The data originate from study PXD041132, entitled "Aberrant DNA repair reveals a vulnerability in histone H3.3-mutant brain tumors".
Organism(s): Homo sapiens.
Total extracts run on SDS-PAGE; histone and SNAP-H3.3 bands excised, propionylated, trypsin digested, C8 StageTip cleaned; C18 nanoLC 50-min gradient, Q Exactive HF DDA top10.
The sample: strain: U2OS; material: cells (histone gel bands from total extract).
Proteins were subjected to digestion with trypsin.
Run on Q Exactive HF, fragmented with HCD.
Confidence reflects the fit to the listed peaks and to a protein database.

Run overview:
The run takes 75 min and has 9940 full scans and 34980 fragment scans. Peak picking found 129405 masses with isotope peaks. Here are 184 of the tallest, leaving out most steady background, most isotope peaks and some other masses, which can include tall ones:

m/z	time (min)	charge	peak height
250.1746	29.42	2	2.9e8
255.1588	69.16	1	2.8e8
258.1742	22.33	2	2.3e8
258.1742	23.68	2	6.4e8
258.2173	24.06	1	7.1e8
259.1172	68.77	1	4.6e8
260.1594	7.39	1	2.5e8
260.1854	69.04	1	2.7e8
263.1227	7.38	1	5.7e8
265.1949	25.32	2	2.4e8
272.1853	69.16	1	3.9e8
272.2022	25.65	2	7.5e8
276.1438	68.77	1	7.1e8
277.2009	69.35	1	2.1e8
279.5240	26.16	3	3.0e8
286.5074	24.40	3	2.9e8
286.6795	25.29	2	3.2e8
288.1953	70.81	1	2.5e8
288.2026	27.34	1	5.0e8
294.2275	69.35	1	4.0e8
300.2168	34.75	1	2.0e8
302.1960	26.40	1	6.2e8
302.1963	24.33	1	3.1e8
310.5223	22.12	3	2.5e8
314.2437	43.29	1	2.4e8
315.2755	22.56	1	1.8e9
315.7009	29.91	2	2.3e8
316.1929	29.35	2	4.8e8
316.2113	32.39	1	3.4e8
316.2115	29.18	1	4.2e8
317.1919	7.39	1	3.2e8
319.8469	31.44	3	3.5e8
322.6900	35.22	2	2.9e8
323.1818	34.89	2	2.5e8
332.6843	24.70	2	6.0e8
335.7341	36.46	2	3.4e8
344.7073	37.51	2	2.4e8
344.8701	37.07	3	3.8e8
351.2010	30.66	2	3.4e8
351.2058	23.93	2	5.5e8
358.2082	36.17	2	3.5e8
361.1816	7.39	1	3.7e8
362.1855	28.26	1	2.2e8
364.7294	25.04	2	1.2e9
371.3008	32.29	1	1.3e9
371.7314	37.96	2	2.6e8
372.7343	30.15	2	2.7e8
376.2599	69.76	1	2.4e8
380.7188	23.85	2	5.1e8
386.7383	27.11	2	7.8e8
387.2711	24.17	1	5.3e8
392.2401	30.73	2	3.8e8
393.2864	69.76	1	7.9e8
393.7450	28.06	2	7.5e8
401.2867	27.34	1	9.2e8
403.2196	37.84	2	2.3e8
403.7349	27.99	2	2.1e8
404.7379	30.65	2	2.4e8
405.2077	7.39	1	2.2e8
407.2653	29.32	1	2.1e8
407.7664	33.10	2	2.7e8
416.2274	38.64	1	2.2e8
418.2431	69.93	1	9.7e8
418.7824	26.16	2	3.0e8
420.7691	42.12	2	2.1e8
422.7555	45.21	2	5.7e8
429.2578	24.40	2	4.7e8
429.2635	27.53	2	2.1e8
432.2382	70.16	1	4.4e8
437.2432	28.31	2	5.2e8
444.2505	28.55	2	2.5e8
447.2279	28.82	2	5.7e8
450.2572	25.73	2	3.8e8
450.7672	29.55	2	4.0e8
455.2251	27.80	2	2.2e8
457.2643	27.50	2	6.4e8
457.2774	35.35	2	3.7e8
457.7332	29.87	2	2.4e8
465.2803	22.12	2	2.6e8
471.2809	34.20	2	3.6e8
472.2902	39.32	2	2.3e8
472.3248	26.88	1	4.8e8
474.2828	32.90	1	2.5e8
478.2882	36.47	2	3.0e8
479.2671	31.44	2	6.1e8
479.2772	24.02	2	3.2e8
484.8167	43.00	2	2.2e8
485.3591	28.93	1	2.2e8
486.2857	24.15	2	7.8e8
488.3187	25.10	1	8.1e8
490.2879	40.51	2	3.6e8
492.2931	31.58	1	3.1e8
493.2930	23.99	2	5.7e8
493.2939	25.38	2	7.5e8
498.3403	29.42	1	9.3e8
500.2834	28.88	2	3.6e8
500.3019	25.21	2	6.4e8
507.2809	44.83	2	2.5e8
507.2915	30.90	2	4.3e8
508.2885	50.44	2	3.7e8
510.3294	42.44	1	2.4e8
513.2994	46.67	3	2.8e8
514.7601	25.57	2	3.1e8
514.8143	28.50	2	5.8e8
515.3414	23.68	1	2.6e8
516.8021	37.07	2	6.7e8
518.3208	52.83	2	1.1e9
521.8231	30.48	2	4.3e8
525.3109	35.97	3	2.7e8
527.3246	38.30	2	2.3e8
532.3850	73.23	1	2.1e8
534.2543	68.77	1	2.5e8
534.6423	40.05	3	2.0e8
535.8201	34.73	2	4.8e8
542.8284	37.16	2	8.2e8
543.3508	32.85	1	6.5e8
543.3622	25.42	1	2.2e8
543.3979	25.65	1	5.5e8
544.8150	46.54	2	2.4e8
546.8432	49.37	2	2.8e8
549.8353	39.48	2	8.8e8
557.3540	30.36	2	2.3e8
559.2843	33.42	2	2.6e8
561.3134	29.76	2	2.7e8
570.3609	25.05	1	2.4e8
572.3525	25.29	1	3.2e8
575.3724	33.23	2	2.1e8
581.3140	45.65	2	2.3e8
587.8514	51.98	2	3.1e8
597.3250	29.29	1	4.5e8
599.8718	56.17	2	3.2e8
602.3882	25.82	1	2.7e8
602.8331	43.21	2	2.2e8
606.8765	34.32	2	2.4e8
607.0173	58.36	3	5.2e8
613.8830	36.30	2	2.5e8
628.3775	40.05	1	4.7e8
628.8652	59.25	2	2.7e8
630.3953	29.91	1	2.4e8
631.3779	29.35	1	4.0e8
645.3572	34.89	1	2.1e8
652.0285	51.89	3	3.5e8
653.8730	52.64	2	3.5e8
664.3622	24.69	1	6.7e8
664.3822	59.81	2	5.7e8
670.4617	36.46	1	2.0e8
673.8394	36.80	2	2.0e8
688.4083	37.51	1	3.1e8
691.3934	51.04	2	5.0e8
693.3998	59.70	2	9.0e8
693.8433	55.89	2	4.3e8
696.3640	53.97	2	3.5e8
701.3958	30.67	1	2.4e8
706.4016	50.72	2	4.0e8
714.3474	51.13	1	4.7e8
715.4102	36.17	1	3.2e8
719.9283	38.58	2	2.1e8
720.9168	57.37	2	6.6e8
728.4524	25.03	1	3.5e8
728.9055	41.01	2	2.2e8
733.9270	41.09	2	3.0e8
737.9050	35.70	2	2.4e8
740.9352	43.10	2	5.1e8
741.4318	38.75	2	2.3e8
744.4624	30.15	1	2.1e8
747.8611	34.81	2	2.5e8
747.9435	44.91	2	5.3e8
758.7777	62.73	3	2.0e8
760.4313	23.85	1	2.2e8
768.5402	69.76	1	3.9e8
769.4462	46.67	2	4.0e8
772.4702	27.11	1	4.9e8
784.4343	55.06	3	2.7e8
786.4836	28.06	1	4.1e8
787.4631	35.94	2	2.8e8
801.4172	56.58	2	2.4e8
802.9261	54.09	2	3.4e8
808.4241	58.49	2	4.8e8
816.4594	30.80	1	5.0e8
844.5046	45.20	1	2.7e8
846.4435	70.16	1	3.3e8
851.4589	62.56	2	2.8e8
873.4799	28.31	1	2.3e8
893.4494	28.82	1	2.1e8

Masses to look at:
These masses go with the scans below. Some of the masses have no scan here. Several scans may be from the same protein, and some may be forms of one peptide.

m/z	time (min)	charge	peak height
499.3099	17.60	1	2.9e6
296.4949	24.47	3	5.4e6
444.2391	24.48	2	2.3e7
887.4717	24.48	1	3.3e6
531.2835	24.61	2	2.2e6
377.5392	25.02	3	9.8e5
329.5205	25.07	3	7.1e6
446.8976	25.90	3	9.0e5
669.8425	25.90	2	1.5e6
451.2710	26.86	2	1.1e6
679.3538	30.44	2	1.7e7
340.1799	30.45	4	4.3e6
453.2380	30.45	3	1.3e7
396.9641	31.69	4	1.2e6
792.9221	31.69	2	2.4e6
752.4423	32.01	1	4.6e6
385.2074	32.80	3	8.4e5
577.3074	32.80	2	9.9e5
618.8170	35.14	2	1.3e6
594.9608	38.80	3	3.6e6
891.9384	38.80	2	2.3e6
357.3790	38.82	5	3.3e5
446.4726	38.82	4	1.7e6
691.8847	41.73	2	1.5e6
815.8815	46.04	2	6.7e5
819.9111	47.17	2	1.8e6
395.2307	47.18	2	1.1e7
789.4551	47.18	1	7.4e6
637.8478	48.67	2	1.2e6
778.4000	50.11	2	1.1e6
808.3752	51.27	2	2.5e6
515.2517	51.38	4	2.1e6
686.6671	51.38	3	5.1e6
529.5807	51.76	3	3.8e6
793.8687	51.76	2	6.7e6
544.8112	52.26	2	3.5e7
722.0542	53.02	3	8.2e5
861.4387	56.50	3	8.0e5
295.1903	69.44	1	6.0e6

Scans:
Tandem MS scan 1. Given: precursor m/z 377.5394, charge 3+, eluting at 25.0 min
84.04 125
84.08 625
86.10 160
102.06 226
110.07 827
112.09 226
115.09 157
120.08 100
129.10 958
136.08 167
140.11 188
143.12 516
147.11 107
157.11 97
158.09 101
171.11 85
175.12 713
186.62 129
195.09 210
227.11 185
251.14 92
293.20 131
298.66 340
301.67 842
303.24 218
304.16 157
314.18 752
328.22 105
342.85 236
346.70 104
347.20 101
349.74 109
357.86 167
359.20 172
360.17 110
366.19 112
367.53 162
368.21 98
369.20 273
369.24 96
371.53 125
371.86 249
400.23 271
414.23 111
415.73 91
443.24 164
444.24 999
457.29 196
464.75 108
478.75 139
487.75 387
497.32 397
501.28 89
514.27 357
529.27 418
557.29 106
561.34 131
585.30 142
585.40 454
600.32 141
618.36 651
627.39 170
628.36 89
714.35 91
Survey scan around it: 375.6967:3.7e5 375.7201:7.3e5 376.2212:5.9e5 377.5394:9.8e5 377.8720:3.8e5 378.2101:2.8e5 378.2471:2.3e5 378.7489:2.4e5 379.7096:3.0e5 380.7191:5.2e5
Interpreted peaks: 175.12 is y1 +R | 304.16 is y2 +E | 301.67 is y5²⁺ +AAR | 366.19 is y6²⁺ +E | 415.73 is y7²⁺ +V | 444.24 is y8²⁺ +G | 400.23 is b4 | 529.27 is b5 +E | 414.23 is b8²⁺ +AAR | 478.75 is b9²⁺ +E | 157.11 is y1-H2O | 158.09 is y1-NH3 | 443.24 is y3-NH3 | 514.27 is y4-NH3 | 585.30 is y5-NH3 | 714.35 is y6-NH3 | 227.11 is b2-NH3 | 501.28 is a5 | 371.53 is precursor-H2O³⁺ | 371.86 is precursor-NH3³⁺ | 84.04 is Imm-E-H2O | 102.06 is Imm-E | 112.09 is Imm-R-NH3
First choice: SRGVEAARER, probability 99%
Source protein: Glucose-6-phosphate isomerase (GPI, P06744)

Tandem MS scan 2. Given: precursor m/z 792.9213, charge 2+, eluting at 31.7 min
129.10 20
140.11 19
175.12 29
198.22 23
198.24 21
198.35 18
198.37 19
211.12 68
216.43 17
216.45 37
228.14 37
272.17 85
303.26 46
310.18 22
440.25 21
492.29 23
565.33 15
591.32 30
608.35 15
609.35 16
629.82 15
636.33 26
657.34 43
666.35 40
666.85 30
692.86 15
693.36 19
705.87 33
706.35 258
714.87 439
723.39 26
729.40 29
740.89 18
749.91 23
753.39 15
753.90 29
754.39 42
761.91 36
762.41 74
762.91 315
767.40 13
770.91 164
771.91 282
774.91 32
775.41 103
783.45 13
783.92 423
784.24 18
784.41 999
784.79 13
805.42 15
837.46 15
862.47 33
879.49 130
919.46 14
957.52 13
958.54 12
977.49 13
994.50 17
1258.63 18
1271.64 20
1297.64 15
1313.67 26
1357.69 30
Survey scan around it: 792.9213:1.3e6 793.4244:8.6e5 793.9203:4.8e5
Interpreted peaks: 175.12 is y1 +R | 272.17 is y2 +P | 565.33 is y4 +HR | 879.49 is y7 +VNT | 440.25 is y7²⁺ | 994.50 is y8 +D | 1258.63 is y10 +YT | 629.82 is y10²⁺ | 1357.69 is y11 +V | 228.14 is b2 +AR | 591.32 is b5 +VYT | 706.35 is b6 +D | 805.42 is b7 +V | 919.46 is b8 +N | 1313.67 is b11 +THR | 657.34 is b11²⁺ | 705.87 is b12²⁺ +P | 762.41 is y6-H2O | 862.47 is y7-NH3 | 977.49 is y8-NH3 | 211.12 is b2-NH3 | 310.18 is b3-NH3 | 783.92 is precursor-H2O²⁺ | 784.41 is precursor-NH3²⁺
First choice: ARVYTDVNTHRPR, probability 99%
Source protein: Casein kinase II subunit alpha (CSNK2A1, P68400) (or a close relative)

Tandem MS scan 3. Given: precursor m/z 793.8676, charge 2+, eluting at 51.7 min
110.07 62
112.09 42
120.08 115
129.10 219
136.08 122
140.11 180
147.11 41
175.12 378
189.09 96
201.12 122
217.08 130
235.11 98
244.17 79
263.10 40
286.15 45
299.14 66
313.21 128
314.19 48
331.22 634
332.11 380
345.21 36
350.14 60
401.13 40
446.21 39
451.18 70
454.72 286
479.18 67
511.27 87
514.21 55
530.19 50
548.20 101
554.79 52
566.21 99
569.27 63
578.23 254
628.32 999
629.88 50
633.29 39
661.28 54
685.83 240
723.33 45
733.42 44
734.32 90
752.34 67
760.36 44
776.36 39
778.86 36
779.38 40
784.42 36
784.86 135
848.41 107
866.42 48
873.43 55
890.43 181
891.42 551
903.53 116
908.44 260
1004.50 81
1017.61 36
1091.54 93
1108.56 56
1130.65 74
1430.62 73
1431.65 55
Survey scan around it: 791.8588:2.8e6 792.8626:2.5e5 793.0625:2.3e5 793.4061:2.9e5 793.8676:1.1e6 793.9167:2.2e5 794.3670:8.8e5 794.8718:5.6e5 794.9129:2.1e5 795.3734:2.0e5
Interpreted peaks: 175.12 is y1 +R | 331.22 is y2 +R | 908.44 is y7 | 454.72 is y7²⁺ | 511.27 is y8²⁺ +L | 1108.56 is y9 +S | 554.79 is y9²⁺ | 628.32 is y10²⁺ +F | 685.83 is y11²⁺ +D | 217.08 is b2 +SE | 332.11 is b3 +D | 479.18 is b4 +F | 566.21 is b5 +S | 313.21 is y2-H2O | 314.19 is y2-NH3 | 723.33 is y5-NH3 | 890.43 is y7-H2O | 891.42 is y7-NH3 | 446.21 is y7-NH3²⁺ | 1004.50 is y8-NH3 | 1091.54 is y9-NH3 | 548.20 is b5-H2O | 661.28 is b6-H2O | 189.09 is a2 | 451.18 is a4 | 784.86 is precursor-H2O²⁺ | 201.12 is int SL | 235.11 is int FS | 263.10 is int DF | 350.14 is int DFS | 578.23 is int PAYMD | 112.09 is Imm-R-NH3 | 120.08 is Imm-F | 136.08 is Imm-Y
First choice: SEDFSLPAYMDRR, probability 99%
Source protein: Cytochrome c oxidase subunit 4 isoform 1, mitochondrial (COX4I1, P13073)

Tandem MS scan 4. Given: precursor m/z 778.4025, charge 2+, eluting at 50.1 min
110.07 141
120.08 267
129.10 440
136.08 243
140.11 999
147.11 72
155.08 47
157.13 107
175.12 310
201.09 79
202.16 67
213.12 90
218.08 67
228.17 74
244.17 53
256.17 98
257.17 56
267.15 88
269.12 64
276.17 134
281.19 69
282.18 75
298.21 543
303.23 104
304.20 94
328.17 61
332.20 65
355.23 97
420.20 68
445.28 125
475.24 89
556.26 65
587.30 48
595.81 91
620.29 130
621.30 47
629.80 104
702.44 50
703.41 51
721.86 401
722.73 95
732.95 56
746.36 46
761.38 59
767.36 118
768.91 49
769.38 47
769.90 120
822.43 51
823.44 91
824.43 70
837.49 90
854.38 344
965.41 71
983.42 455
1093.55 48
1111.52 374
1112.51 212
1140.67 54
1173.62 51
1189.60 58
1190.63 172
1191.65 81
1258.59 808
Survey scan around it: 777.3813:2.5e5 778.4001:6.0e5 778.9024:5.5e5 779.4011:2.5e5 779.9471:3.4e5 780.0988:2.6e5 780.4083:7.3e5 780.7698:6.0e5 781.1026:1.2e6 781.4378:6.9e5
Interpreted peaks: 175.12 is y1 +R | 420.20 is y3 +MN | 620.29 is y5 +AE | 767.36 is y6 +F | 854.38 is y7 +S | 983.42 is y8 +E | 1111.52 is y9 +K | 556.26 is y9²⁺ | 1258.59 is y10 +F | 629.80 is y10²⁺ | 721.86 is y11²⁺ +K[Propionyl] | 298.21 is b2 +IK[Propionyl] | 445.28 is b3 +F | 965.41 is y8-H2O | 281.19 is b2-NH3 | 201.09 is int AE | 276.17 is int FK | 304.20 is int K[Propionyl]F-CO | 332.20 is int K[Propionyl]F | 120.08 is Imm-F
First choice: IK[Propionyl]FKESFAEMNR, probability 90%
Source protein: Cytochrome c oxidase subunit 4 isoform 1, mitochondrial (COX4I1, P13073)

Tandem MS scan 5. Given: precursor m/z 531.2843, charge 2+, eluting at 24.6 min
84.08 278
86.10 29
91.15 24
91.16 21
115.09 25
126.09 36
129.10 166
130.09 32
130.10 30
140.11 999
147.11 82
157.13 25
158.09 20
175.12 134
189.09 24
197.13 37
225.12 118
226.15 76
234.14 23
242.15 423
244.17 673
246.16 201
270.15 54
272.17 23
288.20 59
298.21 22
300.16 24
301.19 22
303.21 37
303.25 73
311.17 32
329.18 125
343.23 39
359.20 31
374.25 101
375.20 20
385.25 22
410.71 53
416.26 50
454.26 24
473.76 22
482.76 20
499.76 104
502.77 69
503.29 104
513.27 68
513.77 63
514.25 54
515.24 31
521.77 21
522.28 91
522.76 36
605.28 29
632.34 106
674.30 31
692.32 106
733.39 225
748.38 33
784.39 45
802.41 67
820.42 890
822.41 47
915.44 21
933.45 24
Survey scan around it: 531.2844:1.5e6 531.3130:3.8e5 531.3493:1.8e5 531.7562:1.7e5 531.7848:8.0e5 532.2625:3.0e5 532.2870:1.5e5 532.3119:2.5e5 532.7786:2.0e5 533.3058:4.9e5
Interpreted peaks: 147.11 is y1 +K | 303.21 is y2 +R | 374.25 is y3 +A | 503.29 is y4 +E | 632.34 is y5 +E | 733.39 is y6 +T | 820.42 is y7 +S | 410.71 is y7²⁺ | 502.77 is y8²⁺ +K[Propionyl] | 242.15 is b2 +GK[Propionyl] | 329.18 is b3 +S | 129.10 is y1-H2O | 130.09 is y1-NH3 | 802.41 is y7-H2O | 225.12 is b2-NH3 | 311.17 is b3-H2O | 301.19 is a3 | 522.28 is precursor-H2O²⁺ | 522.76 is precursor-NH3²⁺ | 84.08 is Imm-K-NH3
First choice: GK[Propionyl]STEEARK, probability 90%
Source protein: Glucose-6-phosphate isomerase (GPI, P06744)

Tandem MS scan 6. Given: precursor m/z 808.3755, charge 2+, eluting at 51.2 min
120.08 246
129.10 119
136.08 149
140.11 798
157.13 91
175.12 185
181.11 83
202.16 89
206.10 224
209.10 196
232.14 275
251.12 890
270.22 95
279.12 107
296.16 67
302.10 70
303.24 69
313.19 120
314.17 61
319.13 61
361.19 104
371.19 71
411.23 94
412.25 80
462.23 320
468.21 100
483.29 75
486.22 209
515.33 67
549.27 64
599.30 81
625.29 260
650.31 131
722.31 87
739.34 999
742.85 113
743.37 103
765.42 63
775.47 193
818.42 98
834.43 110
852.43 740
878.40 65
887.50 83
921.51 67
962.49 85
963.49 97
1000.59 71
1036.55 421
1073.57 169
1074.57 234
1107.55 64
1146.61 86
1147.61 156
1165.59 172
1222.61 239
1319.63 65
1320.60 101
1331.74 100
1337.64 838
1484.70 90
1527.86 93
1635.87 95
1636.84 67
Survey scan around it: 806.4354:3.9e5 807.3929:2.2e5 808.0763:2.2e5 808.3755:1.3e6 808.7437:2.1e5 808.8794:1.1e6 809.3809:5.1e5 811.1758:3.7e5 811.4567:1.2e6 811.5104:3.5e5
Interpreted peaks: 175.12 is y1 +R | 232.14 is y2 +G | 361.19 is y3 +E | 462.23 is y4 +T | 625.29 is y5 +Y | 739.34 is y6 +N | 852.43 is y7 +I | 1337.64 is y11 | 1484.70 is y12 +F | 742.85 is y12²⁺ | 279.12 is b2 +MF | 722.31 is y6-NH3 | 963.49 is y8-NH3 | 1319.63 is y11-H2O | 251.12 is a2 | 120.08 is Imm-F | 136.08 is Imm-Y
First choice: MFNGE[Carbamidomethyl]KINYTEGR, probability 20% or MFNGEK[Carbamidomethyl]INYTEGR, probability 15%
Localization is not certain.
Source protein: Glucose-6-phosphate isomerase (GPI, P06744), if the peptide is right

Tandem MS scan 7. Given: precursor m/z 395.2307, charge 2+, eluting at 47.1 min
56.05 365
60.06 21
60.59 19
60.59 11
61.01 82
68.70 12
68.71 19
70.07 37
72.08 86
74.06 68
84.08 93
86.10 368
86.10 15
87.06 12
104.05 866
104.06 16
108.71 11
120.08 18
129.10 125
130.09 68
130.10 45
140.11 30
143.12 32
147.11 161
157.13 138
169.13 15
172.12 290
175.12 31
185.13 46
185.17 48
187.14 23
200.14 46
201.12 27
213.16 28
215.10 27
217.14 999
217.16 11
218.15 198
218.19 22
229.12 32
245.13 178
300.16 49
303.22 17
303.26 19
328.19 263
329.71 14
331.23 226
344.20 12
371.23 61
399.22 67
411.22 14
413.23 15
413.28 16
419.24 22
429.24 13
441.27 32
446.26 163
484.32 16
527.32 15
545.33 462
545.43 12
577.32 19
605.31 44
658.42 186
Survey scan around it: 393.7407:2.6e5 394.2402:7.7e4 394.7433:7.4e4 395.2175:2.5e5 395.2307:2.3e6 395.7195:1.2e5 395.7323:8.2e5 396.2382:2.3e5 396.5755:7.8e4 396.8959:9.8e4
Interpreted peaks: 147.11 is y1 +K | 218.15 is y2 +A | 331.23 is y3 +L | 446.26 is y4 +D | 545.33 is y5 +V | 658.42 is y6 +L | 329.71 is y6²⁺ | 245.13 is b2 +ML | 344.20 is b3 +V | 129.10 is y1-H2O | 130.09 is y1-NH3 | 200.14 is y2-H2O | 201.12 is y2-NH3 | 527.32 is y5-H2O | 217.14 is a2 | 157.13 is int LA-CO | 185.13 is int LA | 185.17 is int LV-CO | 213.16 is int LV | 215.10 is int VD | 229.12 is int DL | 300.16 is int DLA | 328.19 is int LVD | 399.22 is int VDLA | 441.27 is int LVDL | 72.08 is Imm-V | 84.08 is Imm-K-NH3 | 86.10 is Imm-L/I | 104.05 is Imm-M
First choice: MLVDLAK, probability 98%
Source protein: Glucose-6-phosphate isomerase (GPI, P06744)

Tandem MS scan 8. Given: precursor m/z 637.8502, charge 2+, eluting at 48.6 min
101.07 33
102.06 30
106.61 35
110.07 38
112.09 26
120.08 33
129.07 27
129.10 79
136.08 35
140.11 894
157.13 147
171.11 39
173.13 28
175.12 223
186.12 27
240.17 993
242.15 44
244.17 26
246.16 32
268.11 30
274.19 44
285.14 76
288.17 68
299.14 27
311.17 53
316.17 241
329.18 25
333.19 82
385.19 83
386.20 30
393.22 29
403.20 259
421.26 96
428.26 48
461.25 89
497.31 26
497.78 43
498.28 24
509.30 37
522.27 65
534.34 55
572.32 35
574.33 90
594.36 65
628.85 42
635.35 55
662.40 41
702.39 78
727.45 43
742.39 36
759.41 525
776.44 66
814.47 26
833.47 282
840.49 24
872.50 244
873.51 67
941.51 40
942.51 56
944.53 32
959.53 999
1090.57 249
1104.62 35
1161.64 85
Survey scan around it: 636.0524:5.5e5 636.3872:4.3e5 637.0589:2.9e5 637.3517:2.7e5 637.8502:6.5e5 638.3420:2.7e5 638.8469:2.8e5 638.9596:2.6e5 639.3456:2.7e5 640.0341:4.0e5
Interpreted peaks: 175.12 is y1 +R | 246.16 is y2 +A | 333.19 is y3 +S | 461.25 is y4 +Q | 574.33 is y5 +L | 702.39 is y6 +Q | 759.41 is y7 +G | 872.50 is y8 +L | 959.53 is y9 +S | 1090.57 is y10 +M | 316.17 is b2 +K[Propionyl]M | 403.20 is b3 +S | 942.51 is b8 | 742.39 is y7-NH3 | 941.51 is y9-H2O | 299.14 is b2-NH3 | 385.19 is b3-H2O | 498.28 is b4-H2O | 157.13 is a1 | 288.17 is a2 | 628.85 is precursor-H2O²⁺ | 171.11 is int LG | 242.15 is int QL | 311.17 is int LQS-H2O | 329.18 is int LQS | 386.20 is int SLGQ | 101.07 is Imm-Q | 112.09 is Imm-R-NH3
First choice: K[Propionyl]MSLGQLQSAR, probability 85%
Source protein: LIM and cysteine-rich domains protein 1 (LMCD1, Q9NZU5)

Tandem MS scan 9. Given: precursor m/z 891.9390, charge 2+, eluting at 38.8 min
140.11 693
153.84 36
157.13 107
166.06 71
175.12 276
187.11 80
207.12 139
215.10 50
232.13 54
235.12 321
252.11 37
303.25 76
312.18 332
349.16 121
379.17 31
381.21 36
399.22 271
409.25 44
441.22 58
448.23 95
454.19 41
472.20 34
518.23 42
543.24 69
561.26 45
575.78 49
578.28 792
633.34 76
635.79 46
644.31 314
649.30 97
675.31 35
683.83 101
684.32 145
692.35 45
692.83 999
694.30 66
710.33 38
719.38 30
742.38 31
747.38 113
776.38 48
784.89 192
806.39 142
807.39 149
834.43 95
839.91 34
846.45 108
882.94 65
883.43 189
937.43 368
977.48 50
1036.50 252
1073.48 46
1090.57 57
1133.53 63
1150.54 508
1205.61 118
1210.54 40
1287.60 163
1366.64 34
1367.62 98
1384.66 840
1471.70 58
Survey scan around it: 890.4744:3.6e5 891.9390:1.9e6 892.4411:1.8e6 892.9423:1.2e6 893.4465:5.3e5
Interpreted peaks: 175.12 is y1 +R | 312.18 is y2 +H | 441.22 is y3 +E | 578.28 is y4 +H | 806.39 is y6 +ID | 937.43 is y7 +M | 1036.50 is y8 +V | 1150.54 is y9 +N | 575.78 is y9²⁺ | 1287.60 is y10 +H | 644.31 is y10²⁺ | 1384.66 is y11 +P | 692.83 is y11²⁺ | 784.89 is y12²⁺ +K[Propionyl] | 834.43 is y13²⁺ +V | 215.10 is b2 +DV | 399.22 is b3 +K[Propionyl] | 747.38 is b6 +PHN | 846.45 is b7 +V | 977.48 is b8 +M | 1090.57 is b9 +I | 1205.61 is b10 +D | 1471.70 is b12 +HE | 561.26 is y4-NH3 | 1133.53 is y9-NH3 | 635.79 is y10-NH3²⁺ | 1366.64 is y11-H2O | 1367.62 is y11-NH3 | 683.83 is y11-H2O²⁺ | 684.32 is y11-NH3²⁺ | 776.38 is y12-NH3²⁺ | 381.21 is b3-H2O | 187.11 is a2 | 719.38 is a6 | 882.94 is precursor-H2O²⁺ | 883.43 is precursor-NH3²⁺ | 207.12 is int PH-CO | 235.12 is int PH | 252.11 is int HN | 349.16 is int PHN | 448.23 is int PHNV | 692.35 is int PHNVMI
First choice: DVK[Propionyl]PHNVMIDHEHR, probability 90%
Source protein: Casein kinase II subunit alpha (CSNK2A1, P68400) (or a close relative)

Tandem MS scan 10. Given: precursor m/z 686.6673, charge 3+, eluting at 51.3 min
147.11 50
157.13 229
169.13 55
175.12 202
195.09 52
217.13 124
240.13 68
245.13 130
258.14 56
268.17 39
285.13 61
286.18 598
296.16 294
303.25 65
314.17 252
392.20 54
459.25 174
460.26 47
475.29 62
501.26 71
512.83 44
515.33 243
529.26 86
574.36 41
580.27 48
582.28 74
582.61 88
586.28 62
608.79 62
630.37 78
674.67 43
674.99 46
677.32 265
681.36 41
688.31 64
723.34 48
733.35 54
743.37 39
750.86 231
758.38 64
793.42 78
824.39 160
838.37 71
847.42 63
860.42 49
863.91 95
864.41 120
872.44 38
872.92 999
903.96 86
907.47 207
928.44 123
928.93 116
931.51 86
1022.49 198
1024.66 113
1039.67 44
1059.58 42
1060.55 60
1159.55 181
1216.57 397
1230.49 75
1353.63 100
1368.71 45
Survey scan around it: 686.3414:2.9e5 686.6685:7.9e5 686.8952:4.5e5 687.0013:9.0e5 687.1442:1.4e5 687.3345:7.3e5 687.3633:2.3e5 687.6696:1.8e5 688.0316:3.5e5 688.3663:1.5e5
Interpreted peaks: 175.12 is y1 +R | 515.33 is y4 +QLV | 793.42 is y6 +YD | 907.47 is y7 +N | 1022.49 is y8 +D | 1159.55 is y9 +H | 1216.57 is y10 +G | 608.79 is y10²⁺ | 1353.63 is y11 +H | 677.32 is y11²⁺ | 750.86 is y12²⁺ +F | 824.39 is y13²⁺ +F | 872.92 is y14²⁺ +P | 582.28 is y14³⁺ | 314.17 is b2 +K[Propionyl]E | 863.91 is y14-H2O²⁺ | 864.41 is y14-NH3²⁺ | 928.93 is y15-NH3²⁺ | 296.16 is b2-H2O | 157.13 is a1 | 286.18 is a2 | 195.09 is int HG | 217.13 is int PF-CO | 245.13 is int PF | 285.13 is int FH | 392.20 is int PFF | 529.26 is int PFFH | 586.28 is int PFFHG | 723.34 is int PFFHGH | 582.61 is y14³⁺ iso1
First choice: K[Propionyl]EPFFHGHDNYDQLVR, probability 85%
Source protein: Casein kinase II subunit alpha (CSNK2A1, P68400)

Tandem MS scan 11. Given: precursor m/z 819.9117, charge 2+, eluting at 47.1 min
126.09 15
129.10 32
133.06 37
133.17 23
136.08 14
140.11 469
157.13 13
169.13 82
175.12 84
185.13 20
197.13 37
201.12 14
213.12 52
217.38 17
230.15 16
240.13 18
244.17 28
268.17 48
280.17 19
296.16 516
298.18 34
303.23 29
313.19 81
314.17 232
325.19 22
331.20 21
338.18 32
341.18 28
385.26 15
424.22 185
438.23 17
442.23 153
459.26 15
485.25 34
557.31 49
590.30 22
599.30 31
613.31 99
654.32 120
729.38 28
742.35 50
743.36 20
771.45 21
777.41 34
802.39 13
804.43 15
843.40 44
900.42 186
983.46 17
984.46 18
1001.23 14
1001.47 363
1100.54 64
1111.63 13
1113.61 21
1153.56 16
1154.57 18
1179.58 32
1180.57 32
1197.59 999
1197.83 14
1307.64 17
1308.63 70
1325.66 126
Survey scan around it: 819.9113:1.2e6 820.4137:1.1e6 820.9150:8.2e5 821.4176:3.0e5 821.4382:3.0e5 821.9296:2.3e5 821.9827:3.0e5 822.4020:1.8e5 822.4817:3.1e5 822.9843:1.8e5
Interpreted peaks: 175.12 is y1 +R | 338.18 is y2 +Y | 485.25 is y3 +F | 613.31 is y5 +GA | 742.35 is y6 +E | 843.40 is y7 +T | 900.42 is y8 +G | 1001.47 is y9 +T | 1100.54 is y10 +V | 1197.59 is y11 +P | 599.30 is y11²⁺ | 1325.66 is y12 +Q | 314.17 is b2 +EK[Propionyl] | 442.23 is b3 +Q | 1154.57 is b11 | 983.46 is y9-H2O | 1179.58 is y11-H2O | 1180.57 is y11-NH3 | 590.30 is y11-H2O²⁺ | 1307.64 is y12-H2O | 1308.63 is y12-NH3 | 654.32 is y12-H2O²⁺ | 296.16 is b2-H2O | 424.22 is b3-H2O | 169.13 is int PV-CO | 197.13 is int PV | 201.12 is int VT | 280.17 is int PVT-H2O | 298.18 is int PVT | 313.19 is int K[Propionyl]Q | 325.19 is int QPV | 136.08 is Imm-Y | 984.46 is y9-H2O iso1
First choice: EK[Propionyl]QPVTGTEGAFYR, probability 90%
Source protein: LIM and cysteine-rich domains protein 1 (LMCD1, Q9NZU5)

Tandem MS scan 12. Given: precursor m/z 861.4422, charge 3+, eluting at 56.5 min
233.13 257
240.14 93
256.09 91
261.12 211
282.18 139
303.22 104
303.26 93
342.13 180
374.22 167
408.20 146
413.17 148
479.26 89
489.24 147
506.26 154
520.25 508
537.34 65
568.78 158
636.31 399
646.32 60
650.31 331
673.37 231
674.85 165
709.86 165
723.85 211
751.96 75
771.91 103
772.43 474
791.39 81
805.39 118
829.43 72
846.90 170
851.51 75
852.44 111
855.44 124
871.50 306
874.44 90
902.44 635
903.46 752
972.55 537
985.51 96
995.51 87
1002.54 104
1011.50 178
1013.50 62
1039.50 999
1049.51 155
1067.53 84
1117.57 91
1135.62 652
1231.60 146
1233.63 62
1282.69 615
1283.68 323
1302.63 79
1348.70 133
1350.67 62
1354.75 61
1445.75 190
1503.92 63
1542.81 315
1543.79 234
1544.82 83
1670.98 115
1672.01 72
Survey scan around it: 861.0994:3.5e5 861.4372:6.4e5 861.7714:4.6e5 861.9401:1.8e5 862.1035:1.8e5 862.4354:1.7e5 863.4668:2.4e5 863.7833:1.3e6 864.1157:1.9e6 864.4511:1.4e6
Interpreted peaks: 374.22 is y3 +QAR | 489.24 is y4 +D | 673.37 is y5 +K[Propionyl] | 772.43 is y6 +V | 871.50 is y7 +V | 972.55 is y8 +T | 1135.62 is y9 +Y | 1282.69 is y10 +F | 1445.75 is y11 +Y | 1542.81 is y12 +P | 771.91 is y12²⁺ | 902.44 is b8 | 1039.50 is b9 +H | 520.25 is b9²⁺ | 568.78 is b10²⁺ +P | 650.31 is b11²⁺ +Y | 723.85 is b12²⁺ +F | 805.39 is b13²⁺ +Y | 846.90 is b14-H2O²⁺ | 1011.50 is a9 | 855.44 is precursor-NH3³⁺ | 233.13 is int PY-CO | 261.12 is int PY | 408.20 is int PYF
First choice: LTAREAMEHPYFYTVVK[Propionyl]DQAR at M+1, probability 90%
Source protein: Casein kinase II subunit alpha (CSNK2A1, P68400) (or a close relative)

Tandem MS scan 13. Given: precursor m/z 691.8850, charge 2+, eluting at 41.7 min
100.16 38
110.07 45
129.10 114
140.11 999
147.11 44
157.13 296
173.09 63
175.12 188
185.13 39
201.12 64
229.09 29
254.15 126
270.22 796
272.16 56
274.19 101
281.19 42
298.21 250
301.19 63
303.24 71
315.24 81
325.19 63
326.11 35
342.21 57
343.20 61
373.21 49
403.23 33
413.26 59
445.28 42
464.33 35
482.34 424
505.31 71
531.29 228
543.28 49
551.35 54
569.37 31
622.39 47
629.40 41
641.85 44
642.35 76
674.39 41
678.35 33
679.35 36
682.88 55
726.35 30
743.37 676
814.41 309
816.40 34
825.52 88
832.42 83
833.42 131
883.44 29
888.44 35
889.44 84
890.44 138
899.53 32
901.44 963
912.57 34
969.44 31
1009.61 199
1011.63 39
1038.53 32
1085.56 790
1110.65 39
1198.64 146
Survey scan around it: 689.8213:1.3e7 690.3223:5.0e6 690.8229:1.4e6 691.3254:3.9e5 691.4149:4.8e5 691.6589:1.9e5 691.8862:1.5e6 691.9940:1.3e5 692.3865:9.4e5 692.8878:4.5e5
Interpreted peaks: 175.12 is y1 +R | 274.19 is y2 +V | 403.23 is y3 +E | 531.29 is y4 +Q | 743.37 is y6 +PD | 814.41 is y7 +A | 901.44 is y8 +S | 1085.56 is y9 +K[Propionyl] | 543.28 is y9²⁺ | 1198.64 is y10 +L | 298.21 is b2 +K[Propionyl]L | 482.34 is b3 +K[Propionyl] | 569.37 is b4 +S | 726.35 is y6-NH3 | 883.44 is y8-H2O | 281.19 is b2-NH3 | 464.33 is b3-H2O | 551.35 is b4-H2O | 622.39 is b5-H2O | 157.13 is a1 | 270.22 is a2 | 682.88 is precursor-H2O²⁺ | 254.15 is int K[Propionyl]S-H2O | 272.16 is int K[Propionyl]S | 325.19 is int K[Propionyl]SA-H2O | 343.20 is int K[Propionyl]SA
First choice: K[Propionyl]LK[Propionyl]SAPDQEVR, probability 90%
Source protein: ADP-ribosylation factor-like protein 3 (ARL3, P36405)

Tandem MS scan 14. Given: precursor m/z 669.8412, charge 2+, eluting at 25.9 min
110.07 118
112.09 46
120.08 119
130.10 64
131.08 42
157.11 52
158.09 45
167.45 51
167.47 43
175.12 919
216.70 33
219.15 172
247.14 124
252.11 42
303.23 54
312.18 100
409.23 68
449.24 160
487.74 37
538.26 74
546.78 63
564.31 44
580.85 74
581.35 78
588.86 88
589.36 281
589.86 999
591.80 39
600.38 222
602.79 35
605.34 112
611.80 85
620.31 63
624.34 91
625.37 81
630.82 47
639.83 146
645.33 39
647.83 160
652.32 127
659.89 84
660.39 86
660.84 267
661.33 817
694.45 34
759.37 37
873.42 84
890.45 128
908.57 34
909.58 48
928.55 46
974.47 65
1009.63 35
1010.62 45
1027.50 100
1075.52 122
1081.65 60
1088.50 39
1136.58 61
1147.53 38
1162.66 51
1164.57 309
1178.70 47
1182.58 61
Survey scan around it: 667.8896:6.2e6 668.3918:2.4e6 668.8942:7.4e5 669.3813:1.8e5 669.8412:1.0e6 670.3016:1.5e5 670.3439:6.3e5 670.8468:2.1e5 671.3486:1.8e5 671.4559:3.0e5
Interpreted peaks: 175.12 is y1 +R | 312.18 is y2 +H | 605.34 is y4 +RH | 546.78 is y9²⁺ | 620.31 is y10²⁺ +F | 247.14 is b2 +VF | 449.24 is b4 +TT | 890.45 is b8 | 1027.50 is b9 +H | 1164.57 is b10 +H | 157.11 is y1-H2O | 158.09 is y1-NH3 | 645.33 is y5-NH3 | 759.37 is y6-NH3 | 974.47 is y8-NH3 | 487.74 is y8-NH3²⁺ | 1075.52 is y9-NH3 | 538.26 is y9-NH3²⁺ | 611.80 is y10-NH3²⁺ | 873.42 is b8-NH3 | 1147.53 is b10-NH3 | 219.15 is a2 | 1136.58 is a10 | 660.84 is precursor-H2O²⁺ | 661.33 is precursor-NH3²⁺ | 110.07 is Imm-H | 112.09 is Imm-R-NH3 | 120.08 is Imm-F
First choice: VFTTNNGRHHR, probability 99%
Source protein: Isoform 2 of Histone deacetylase complex subunit SAP18 (SAP18, O00422-2) (or a close relative)

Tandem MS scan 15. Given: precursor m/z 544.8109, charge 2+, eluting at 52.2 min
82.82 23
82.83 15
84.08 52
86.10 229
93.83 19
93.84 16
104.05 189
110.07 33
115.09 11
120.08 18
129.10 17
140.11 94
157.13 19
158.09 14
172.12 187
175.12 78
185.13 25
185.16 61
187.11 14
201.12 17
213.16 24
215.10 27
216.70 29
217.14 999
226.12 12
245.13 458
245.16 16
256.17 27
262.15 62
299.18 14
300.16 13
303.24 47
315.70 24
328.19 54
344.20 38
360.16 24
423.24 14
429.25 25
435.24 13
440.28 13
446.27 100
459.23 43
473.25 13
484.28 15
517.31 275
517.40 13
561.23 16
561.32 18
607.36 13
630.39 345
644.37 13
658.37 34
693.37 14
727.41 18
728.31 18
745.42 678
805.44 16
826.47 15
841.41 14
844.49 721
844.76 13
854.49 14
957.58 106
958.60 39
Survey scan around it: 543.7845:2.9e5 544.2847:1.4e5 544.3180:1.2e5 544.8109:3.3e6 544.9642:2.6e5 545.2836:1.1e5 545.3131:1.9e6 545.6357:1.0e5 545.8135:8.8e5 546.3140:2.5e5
Relative to scan 7, the neutral mass is about 299.16 Da heavier. The peaks in common include that scan's b2 and b3. Moved by the same mass: scan 7's y1 to 446.27 (y3 here), y2 to 517.31 (y4 here), y3 to 630.39 (y5 here), y4 to 745.42 (y6 here), y5 to 844.49 (y7 here).
Interpreted peaks: 175.12 is y1 +R | 262.15 is y2 +S | 446.27 is y3 +K[Propionyl] | 517.31 is y4 +A | 630.39 is y5 +L | 315.70 is y5²⁺ | 745.42 is y6 +D | 844.49 is y7 +V | 957.58 is y8 +L | 245.13 is b2 +ML | 344.20 is b3 +V | 459.23 is b4 +D | 158.09 is y1-NH3 | 429.25 is y3-NH3 | 727.41 is y6-H2O | 217.14 is a2 | 157.13 is int LA-CO | 185.13 is int LA | 185.16 is int LV-CO | 187.11 is int VD-CO | 213.16 is int LV | 215.10 is int VD | 256.17 is int AK[Propionyl] | 300.16 is int DLA | 328.19 is int LVD | 484.28 is int DLAK[Propionyl] | 86.10 is Imm-L/I | 104.05 is Imm-M
First choice: MLVDLAK[Propionyl]SR, probability 90%
Source protein: Glucose-6-phosphate isomerase (GPI, P06744)

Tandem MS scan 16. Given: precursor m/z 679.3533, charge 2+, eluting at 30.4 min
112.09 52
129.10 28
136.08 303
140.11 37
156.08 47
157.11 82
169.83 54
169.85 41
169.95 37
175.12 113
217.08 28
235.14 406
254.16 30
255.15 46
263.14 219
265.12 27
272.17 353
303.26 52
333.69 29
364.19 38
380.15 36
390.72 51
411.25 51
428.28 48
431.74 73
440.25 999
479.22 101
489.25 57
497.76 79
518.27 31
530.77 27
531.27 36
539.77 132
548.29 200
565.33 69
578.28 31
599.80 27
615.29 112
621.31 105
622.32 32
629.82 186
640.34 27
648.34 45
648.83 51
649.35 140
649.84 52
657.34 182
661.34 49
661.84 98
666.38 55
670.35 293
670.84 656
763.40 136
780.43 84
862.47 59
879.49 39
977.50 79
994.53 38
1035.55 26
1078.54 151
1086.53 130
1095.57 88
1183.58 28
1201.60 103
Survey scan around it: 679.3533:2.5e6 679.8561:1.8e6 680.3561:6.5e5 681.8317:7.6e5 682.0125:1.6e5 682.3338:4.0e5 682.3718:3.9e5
Compared with scan 2, the neutral mass is about 227.14 Da lighter. The peaks in common include that scan's y1, y2, y4, y7, y7²⁺ and y10²⁺. Moved by the same mass: that scan's b5 to 364.19 (b3 here), b6 to 479.22 (b4 here), b7 to 578.28 (b5 here), b11 to 1086.53 (b9 here).
Interpreted peaks: 175.12 is y1 +R | 272.17 is y2 +P | 428.28 is y3 +R | 565.33 is y4 +H | 666.38 is y5 +T | 333.69 is y5²⁺ | 780.43 is y6 +N | 390.72 is y6²⁺ | 879.49 is y7 +V | 440.25 is y7²⁺ | 994.53 is y8 +D | 497.76 is y8²⁺ | 1095.57 is y9 +T | 548.29 is y9²⁺ | 629.82 is y10²⁺ +Y | 263.14 is b2 +VY | 364.19 is b3 +T | 479.22 is b4 +D | 578.28 is b5 +V | 1086.53 is b9 | 1183.58 is b10 +P | 157.11 is y1-H2O | 254.16 is y2-H2O | 255.15 is y2-NH3 | 411.25 is y3-NH3 | 763.40 is y6-NH3 | 862.47 is y7-NH3 | 431.74 is y7-NH3²⁺ | 977.50 is y8-NH3 | 489.25 is y8-NH3²⁺ | 1078.54 is y9-NH3 | 539.77 is y9-NH3²⁺ | 621.31 is y10-NH3²⁺ | 235.14 is a2 | 670.35 is precursor-H2O²⁺ | 670.84 is precursor-NH3²⁺ | 217.08 is int TD | 265.12 is int YT | 380.15 is int YTD | 112.09 is Imm-R-NH3 | 136.08 is Imm-Y
First choice: VYTDVNTHRPR, probability 99%
Source protein: Casein kinase II subunit alpha (CSNK2A1, P68400) (or a close relative)

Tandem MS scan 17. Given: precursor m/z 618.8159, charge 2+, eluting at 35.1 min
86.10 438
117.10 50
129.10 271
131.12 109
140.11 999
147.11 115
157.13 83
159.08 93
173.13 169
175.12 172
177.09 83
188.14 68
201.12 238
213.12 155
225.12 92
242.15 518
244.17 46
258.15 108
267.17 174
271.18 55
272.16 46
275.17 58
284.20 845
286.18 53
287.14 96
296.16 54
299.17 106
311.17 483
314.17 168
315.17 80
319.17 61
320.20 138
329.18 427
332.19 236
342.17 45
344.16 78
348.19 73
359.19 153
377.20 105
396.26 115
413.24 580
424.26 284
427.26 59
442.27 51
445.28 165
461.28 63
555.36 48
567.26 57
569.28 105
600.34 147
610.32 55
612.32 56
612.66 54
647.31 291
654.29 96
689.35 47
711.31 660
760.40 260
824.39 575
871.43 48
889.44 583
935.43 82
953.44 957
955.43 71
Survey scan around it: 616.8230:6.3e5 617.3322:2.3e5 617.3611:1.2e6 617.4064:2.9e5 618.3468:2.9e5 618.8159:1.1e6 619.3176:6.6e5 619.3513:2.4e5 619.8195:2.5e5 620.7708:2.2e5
Interpreted peaks: 175.12 is y1 +R | 319.17 is y3 +SG | 567.26 is y5 +TM[Oxidation] | 654.29 is y6 +S | 711.31 is y7 +G | 824.39 is y8 +I | 953.44 is y9 +E | 569.28 is y10²⁺ +K[Propionyl] | 284.20 is b2 +VK[Propionyl] | 413.24 is b3 +E | 647.31 is y7-CH4SO | 760.40 is y8-CH4SO | 889.44 is y9-CH4SO | 935.43 is y9-H2O | 267.17 is b2-NH3 | 258.15 is int IGS | 359.19 is int IGST | 427.26 is int K[Propionyl]EI | 86.10 is Imm-L/I
First choice: VK[Propionyl]EIGSTM[Oxidation]SGR, probability 90%
Source protein: Isoform 2 of Histone deacetylase complex subunit SAP18 (SAP18, O00422-2) (or a close relative)

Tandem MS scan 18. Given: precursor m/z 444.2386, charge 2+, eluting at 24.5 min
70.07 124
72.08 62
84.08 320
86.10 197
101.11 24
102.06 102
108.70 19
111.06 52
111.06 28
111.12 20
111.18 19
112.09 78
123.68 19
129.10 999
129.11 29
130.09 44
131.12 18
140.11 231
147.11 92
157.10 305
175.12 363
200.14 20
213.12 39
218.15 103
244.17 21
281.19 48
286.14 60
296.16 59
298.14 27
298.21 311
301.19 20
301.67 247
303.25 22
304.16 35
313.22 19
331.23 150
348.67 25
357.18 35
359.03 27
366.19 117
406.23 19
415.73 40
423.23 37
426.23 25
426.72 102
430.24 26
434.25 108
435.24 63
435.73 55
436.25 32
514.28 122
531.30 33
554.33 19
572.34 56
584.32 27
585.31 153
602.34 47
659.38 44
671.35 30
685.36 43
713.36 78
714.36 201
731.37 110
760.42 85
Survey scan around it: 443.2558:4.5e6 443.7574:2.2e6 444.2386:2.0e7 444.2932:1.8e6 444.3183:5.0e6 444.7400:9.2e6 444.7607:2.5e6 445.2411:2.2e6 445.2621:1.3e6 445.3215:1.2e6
Against scan 1, this peptide measures about 243.13 Da lighter. Recurring here: that scan's y1, y2, y5²⁺, y6²⁺ and y7²⁺. Shifted by that mass: that scan's b4 to 157.10 (b2 here), b5 to 286.14 (b3 here).
Interpreted peaks: 175.12 is y1 +R | 304.16 is y2 +E | 531.30 is y4 +AR | 602.34 is y5 +A | 301.67 is y5²⁺ | 731.37 is y6 +E | 366.19 is y6²⁺ | 415.73 is y7²⁺ +V | 157.10 is b2 +GV | 286.14 is b3 +E | 357.18 is b4 +A | 584.32 is b6 +AR | 713.36 is b7 +E | 514.28 is y4-NH3 | 585.31 is y5-NH3 | 714.36 is y6-NH3 | 348.67 is b7-NH3²⁺ | 129.10 is a2 | 685.36 is a7 | 435.24 is precursor-H2O²⁺ | 435.73 is precursor-NH3²⁺ | 72.08 is Imm-V | 102.06 is Imm-E | 112.09 is Imm-R-NH3 | 129.11 is Imm-R
First choice: GVEAARER, probability 99%
Source protein: Glucose-6-phosphate isomerase (GPI, P06744)
Looks chimeric with: KTSATVGPK [z=2] - 147.11 is y1 | 244.17 is y2 | 301.19 is y3 | 572.34 is y6 | 659.38 is y7 | 760.42 is y8

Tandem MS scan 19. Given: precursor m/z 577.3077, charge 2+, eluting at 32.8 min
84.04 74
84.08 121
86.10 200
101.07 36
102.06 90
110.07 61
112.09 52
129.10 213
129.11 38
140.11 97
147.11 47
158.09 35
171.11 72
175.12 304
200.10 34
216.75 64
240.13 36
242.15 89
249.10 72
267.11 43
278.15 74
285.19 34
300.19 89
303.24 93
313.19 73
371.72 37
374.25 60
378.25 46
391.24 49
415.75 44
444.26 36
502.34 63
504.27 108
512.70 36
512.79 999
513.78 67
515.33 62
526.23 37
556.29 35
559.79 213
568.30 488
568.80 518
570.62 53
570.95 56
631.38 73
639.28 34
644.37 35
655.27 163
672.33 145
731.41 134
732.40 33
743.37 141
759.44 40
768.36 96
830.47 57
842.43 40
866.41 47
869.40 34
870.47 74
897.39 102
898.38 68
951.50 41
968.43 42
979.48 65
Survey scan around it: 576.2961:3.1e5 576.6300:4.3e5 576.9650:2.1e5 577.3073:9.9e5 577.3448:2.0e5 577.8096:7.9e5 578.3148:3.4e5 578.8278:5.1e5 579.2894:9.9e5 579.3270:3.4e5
Interpreted peaks: 175.12 is y1 +R | 515.33 is y4 +LNL | 644.37 is y5 +E | 731.41 is y6 +S | 444.26 is y7²⁺ +R | 512.79 is y8²⁺ +H | 267.11 is b2 +EH | 639.28 is b5 +RSE | 866.41 is b7 +LN | 979.48 is b8 +L | 158.09 is y1-NH3 | 870.47 is y7-NH3 | 504.27 is y8-NH3²⁺ | 249.10 is b2-H2O | 102.06 is a1 | 951.50 is a8 | 568.30 is precursor-H2O²⁺ | 568.80 is precursor-NH3²⁺ | 84.04 is Imm-E-H2O | 86.10 is Imm-L/I | 110.07 is Imm-H | 112.09 is Imm-R-NH3 | 129.11 is Imm-R
First choice: EHRSELNLR, probability 99%
Source protein: Glucose-6-phosphate isomerase (GPI, P06744)

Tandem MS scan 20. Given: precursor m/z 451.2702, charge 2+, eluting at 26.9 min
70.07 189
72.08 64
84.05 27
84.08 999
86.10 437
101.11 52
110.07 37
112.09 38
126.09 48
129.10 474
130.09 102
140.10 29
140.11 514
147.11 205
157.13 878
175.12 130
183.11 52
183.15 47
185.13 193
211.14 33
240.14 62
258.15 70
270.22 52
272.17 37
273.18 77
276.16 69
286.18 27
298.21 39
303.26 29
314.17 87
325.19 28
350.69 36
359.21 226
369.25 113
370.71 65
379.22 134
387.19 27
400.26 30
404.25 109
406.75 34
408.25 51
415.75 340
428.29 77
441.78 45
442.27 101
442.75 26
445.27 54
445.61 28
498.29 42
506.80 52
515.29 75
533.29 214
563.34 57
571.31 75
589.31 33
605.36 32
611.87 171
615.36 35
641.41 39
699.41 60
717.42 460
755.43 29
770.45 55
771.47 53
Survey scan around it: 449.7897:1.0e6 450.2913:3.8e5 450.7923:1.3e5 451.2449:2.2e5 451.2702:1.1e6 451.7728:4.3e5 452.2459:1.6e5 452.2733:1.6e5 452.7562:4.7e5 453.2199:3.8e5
Interpreted peaks: 147.11 is y1 +K | 276.16 is y2 +E | 404.25 is y3 +K | 533.29 is y4 +E | 717.42 is y5 +K[Propionyl] | 359.21 is y5²⁺ | 415.75 is y6²⁺ +L | 185.13 is b2 +AL | 369.25 is b3 +K[Propionyl] | 498.29 is b4 +E | 755.43 is b6 +KE | 129.10 is y1-H2O | 130.09 is y1-NH3 | 258.15 is y2-H2O | 515.29 is y4-H2O | 699.41 is y5-H2O | 406.75 is y6-H2O²⁺ | 157.13 is a2 | 442.27 is precursor-H2O²⁺ | 270.22 is int LK[Propionyl]-CO | 286.18 is int K[Propionyl]E-CO | 298.21 is int LK[Propionyl] | 314.17 is int K[Propionyl]E | 387.19 is int EKE | 571.31 is int K[Propionyl]EKE | 84.05 is Imm-E-H2O | 84.08 is Imm-K-NH3 | 86.10 is Imm-L/I | 101.11 is Imm-K
First choice: ALK[Propionyl]EKEK, probability 90%
Source protein: Cytochrome c oxidase subunit 4 isoform 1, mitochondrial (COX4I1, P13073) (or a close relative)

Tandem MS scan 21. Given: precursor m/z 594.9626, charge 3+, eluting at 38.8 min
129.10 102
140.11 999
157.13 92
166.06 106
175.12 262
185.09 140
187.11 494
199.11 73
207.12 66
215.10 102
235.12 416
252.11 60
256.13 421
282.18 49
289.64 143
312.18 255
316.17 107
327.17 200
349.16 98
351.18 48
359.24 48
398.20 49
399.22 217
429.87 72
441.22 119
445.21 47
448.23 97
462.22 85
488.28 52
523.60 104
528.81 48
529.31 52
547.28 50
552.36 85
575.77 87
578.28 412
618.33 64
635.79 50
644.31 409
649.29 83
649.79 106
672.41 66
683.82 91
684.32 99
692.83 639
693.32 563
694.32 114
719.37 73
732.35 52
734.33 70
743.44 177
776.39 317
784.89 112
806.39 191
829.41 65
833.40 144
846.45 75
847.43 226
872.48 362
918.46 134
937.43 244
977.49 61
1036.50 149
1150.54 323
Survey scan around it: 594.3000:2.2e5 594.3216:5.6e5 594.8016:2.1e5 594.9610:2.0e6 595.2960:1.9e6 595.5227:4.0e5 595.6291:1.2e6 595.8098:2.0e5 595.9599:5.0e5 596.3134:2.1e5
Same neutral mass as scan 9, in a different charge state and at about the same time. Recurring here: that scan's y6, y7, y8, y9, y9²⁺, y10²⁺, y11²⁺ and y12²⁺.
Interpreted peaks: 175.12 is y1 +R | 312.18 is y2 +H | 441.22 is y3 +E | 578.28 is y4 +H | 289.64 is y4²⁺ | 806.39 is y6 +ID | 937.43 is y7 +M | 1036.50 is y8 +V | 1150.54 is y9 +N | 575.77 is y9²⁺ | 644.31 is y10²⁺ +H | 692.83 is y11²⁺ +P | 462.22 is y11³⁺ | 784.89 is y12²⁺ +K[Propionyl] | 523.60 is y12³⁺ | 215.10 is b2 +DV | 399.22 is b3 +K[Propionyl] | 846.45 is b7 | 977.49 is b8 +M | 635.79 is y10-NH3²⁺ | 683.82 is y11-H2O²⁺ | 684.32 is y11-NH3²⁺ | 829.41 is b7-NH3 | 187.11 is a2 | 207.12 is int PH-CO | 235.12 is int PH | 252.11 is int HN | 282.18 is int K[Propionyl]P | 349.16 is int PHN | 351.18 is int HNV | 448.23 is int PHNV
First choice: DVK[Propionyl]PHNVMIDHEHR, probability 90%
Source protein: Casein kinase II subunit alpha (CSNK2A1, P68400) (or a close relative)

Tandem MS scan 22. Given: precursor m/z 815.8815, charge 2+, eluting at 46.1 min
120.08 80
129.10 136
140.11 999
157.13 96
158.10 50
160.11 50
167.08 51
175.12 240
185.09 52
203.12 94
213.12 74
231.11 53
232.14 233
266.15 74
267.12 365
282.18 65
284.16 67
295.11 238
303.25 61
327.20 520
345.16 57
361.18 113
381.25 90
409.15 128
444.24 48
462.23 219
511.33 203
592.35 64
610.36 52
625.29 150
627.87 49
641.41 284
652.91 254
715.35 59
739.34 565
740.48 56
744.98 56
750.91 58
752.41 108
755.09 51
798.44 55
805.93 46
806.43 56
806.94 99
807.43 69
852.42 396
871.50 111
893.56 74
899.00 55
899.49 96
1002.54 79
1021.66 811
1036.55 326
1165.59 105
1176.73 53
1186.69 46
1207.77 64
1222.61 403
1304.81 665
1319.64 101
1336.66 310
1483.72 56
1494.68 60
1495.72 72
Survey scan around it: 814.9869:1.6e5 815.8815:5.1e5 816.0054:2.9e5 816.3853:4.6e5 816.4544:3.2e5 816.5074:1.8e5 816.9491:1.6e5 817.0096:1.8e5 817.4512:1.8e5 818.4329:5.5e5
Interpreted peaks: 175.12 is y1 +R | 232.14 is y2 +G | 361.18 is y3 +E | 462.23 is y4 +T | 625.29 is y5 +Y | 739.34 is y6 +N | 852.42 is y7 +I | 1036.55 is y8 +K[Propionyl] | 1165.59 is y9 +E | 1222.61 is y10 +G | 1336.66 is y11 +N | 1483.72 is y12 +F | 295.11 is b2 +M[Oxidation]F | 409.15 is b3 +N | 158.10 is y1-NH3 | 1319.64 is y11-NH3 | 231.11 is b2-CH4SO | 345.16 is b3-CH4SO | 267.12 is a2 | 120.08 is Imm-F
First choice: M[Oxidation]FNGEK[Propionyl]INYTEGR, probability 90%
Source protein: Glucose-6-phosphate isomerase (GPI, P06744)

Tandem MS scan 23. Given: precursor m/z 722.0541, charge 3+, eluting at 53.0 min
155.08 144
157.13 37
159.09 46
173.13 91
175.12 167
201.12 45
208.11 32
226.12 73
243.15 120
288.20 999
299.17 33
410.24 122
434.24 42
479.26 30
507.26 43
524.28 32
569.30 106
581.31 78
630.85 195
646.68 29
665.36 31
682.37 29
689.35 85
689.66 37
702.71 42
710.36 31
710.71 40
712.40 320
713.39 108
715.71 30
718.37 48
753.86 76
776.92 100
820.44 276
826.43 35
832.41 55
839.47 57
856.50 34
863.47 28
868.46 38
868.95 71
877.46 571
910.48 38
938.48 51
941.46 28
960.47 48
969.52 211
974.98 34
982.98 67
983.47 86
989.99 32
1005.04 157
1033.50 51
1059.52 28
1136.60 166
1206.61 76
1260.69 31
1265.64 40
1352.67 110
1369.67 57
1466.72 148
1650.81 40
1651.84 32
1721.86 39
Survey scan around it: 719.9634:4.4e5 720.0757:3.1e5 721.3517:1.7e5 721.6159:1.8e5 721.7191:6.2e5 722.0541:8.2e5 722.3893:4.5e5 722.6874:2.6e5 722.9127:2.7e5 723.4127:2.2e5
Interpreted peaks: 175.12 is y1 +R | 288.20 is y2 +I | 856.50 is y7 | 712.40 is y12²⁺ | 776.92 is y13²⁺ +E | 820.44 is y14²⁺ +S | 877.46 is y15²⁺ +N | 969.52 is y16²⁺ +K[Propionyl] | 646.68 is y16³⁺ | 1005.04 is y17²⁺ +A | 702.71 is y18³⁺ +P | 155.08 is b2 +GP | 226.12 is b3 +A | 410.24 is b4 +K[Propionyl] | 524.28 is b5 +N | 938.48 is b17²⁺ | 839.47 is y7-NH3 | 868.46 is y15-H2O²⁺ | 868.95 is y15-NH3²⁺ | 208.11 is b3-H2O | 507.26 is b5-NH3 | 715.71 is precursor-H2O³⁺ | 299.17 is int K[Propionyl]N | 569.30 is int PSRLD
First choice: GPAK[Propionyl]NSEPEEVIPSRLDIR at M+1, probability 90%
Source protein: Tyrosine--tRNA ligase, cytoplasmic (YARS1, P54577)

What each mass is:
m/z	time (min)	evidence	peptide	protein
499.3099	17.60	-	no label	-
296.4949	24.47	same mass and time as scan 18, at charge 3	GVEAARER	GPI
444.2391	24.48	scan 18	GVEAARER	GPI
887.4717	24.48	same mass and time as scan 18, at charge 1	GVEAARER	GPI
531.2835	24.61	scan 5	GK[Propionyl]STEEARK	GPI
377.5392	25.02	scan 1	SRGVEAARER	GPI
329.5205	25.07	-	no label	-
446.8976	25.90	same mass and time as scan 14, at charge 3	VFTTNNGRHHR	SAP18 (or a close relative)
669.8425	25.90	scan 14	VFTTNNGRHHR	SAP18 (or a close relative)
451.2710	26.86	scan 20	ALK[Propionyl]EKEK	COX4I1 (or a close relative)
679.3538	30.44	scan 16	VYTDVNTHRPR	CSNK2A1 (or a close relative)
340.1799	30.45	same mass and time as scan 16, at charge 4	VYTDVNTHRPR	CSNK2A1 (or a close relative)
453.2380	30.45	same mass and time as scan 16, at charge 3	VYTDVNTHRPR	CSNK2A1 (or a close relative)
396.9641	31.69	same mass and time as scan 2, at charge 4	ARVYTDVNTHRPR	CSNK2A1 (or a close relative)
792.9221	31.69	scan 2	ARVYTDVNTHRPR	CSNK2A1 (or a close relative)
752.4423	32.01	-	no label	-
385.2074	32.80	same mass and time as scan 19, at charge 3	EHRSELNLR	GPI
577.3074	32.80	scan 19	EHRSELNLR	GPI
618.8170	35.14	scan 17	VK[Propionyl]EIGSTM[Oxidation]SGR	SAP18 (or a close relative)
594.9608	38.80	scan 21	DVK[Propionyl]PHNVMIDHEHR	CSNK2A1 (or a close relative)
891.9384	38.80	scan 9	DVK[Propionyl]PHNVMIDHEHR	CSNK2A1 (or a close relative)
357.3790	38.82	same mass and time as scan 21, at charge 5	DVK[Propionyl]PHNVMIDHEHR	CSNK2A1 (or a close relative)
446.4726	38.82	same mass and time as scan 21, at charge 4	DVK[Propionyl]PHNVMIDHEHR	CSNK2A1 (or a close relative)
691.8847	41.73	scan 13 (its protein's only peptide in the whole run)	K[Propionyl]LK[Propionyl]SAPDQEVR	ARL3 (rests on one peptide)
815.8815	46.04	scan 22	M[Oxidation]FNGEK[Propionyl]INYTEGR	GPI
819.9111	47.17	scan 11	EK[Propionyl]QPVTGTEGAFYR	LMCD1
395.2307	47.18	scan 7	MLVDLAK	GPI
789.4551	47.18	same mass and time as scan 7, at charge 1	MLVDLAK	GPI
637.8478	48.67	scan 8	K[Propionyl]MSLGQLQSAR	LMCD1
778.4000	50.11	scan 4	IK[Propionyl]FKESFAEMNR	COX4I1
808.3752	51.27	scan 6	MFNGE[Carbamidomethyl]KINYTEGR (only a guess)	GPI, if the peptide is right
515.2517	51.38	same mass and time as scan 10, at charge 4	K[Propionyl]EPFFHGHDNYDQLVR	CSNK2A1
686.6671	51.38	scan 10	K[Propionyl]EPFFHGHDNYDQLVR	CSNK2A1
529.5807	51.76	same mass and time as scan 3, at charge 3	SEDFSLPAYMDRR	COX4I1
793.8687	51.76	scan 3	SEDFSLPAYMDRR	COX4I1
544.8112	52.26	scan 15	MLVDLAK[Propionyl]SR	GPI
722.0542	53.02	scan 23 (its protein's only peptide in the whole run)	GPAK[Propionyl]NSEPEEVIPSRLDIR at M+1	YARS1 (rests on one peptide)
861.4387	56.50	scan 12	LTAREAMEHPYFYTVVK[Propionyl]DQAR at M+1	CSNK2A1 (or a close relative)
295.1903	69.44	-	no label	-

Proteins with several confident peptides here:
- Scans 1, 5, 7, 15, 18, 19 and 22: 7 peptides of Glucose-6-phosphate isomerase (GPI, P06744). These scans cover residues 19-27, 67-96 and 439-447 of its 558 residues. Scan 6 may belong here too.
- Scans 2, 9, 10, 12, 16 and 21: 5 peptides of Casein kinase II subunit alpha (CSNK2A1, P68400). These scans cover residues 9-21, 156-169, 229-244 and 313-333 of its 391 residues. 4 of the peptides could also come from a close relative.
- Scans 3, 4 and 20: 3 peptides of Cytochrome c oxidase subunit 4 isoform 1, mitochondrial (COX4I1, P13073). These scans cover residues 30-42, 61-67 and 84-95 of its 169 residues. 1 of the peptides could also come from a close relative.
- Scans 8 and 11: 2 peptides of LIM and cysteine-rich domains protein 1 (LMCD1, Q9NZU5). These scans cover residues 14-24 and 140-153 of its 365 residues.
- Scans 14 and 17: 2 peptides of Isoform 2 of Histone deacetylase complex subunit SAP18 (SAP18, O00422-2). These scans cover residues 51-61 and 122-132 of its 172 residues. Each could also come from a close relative.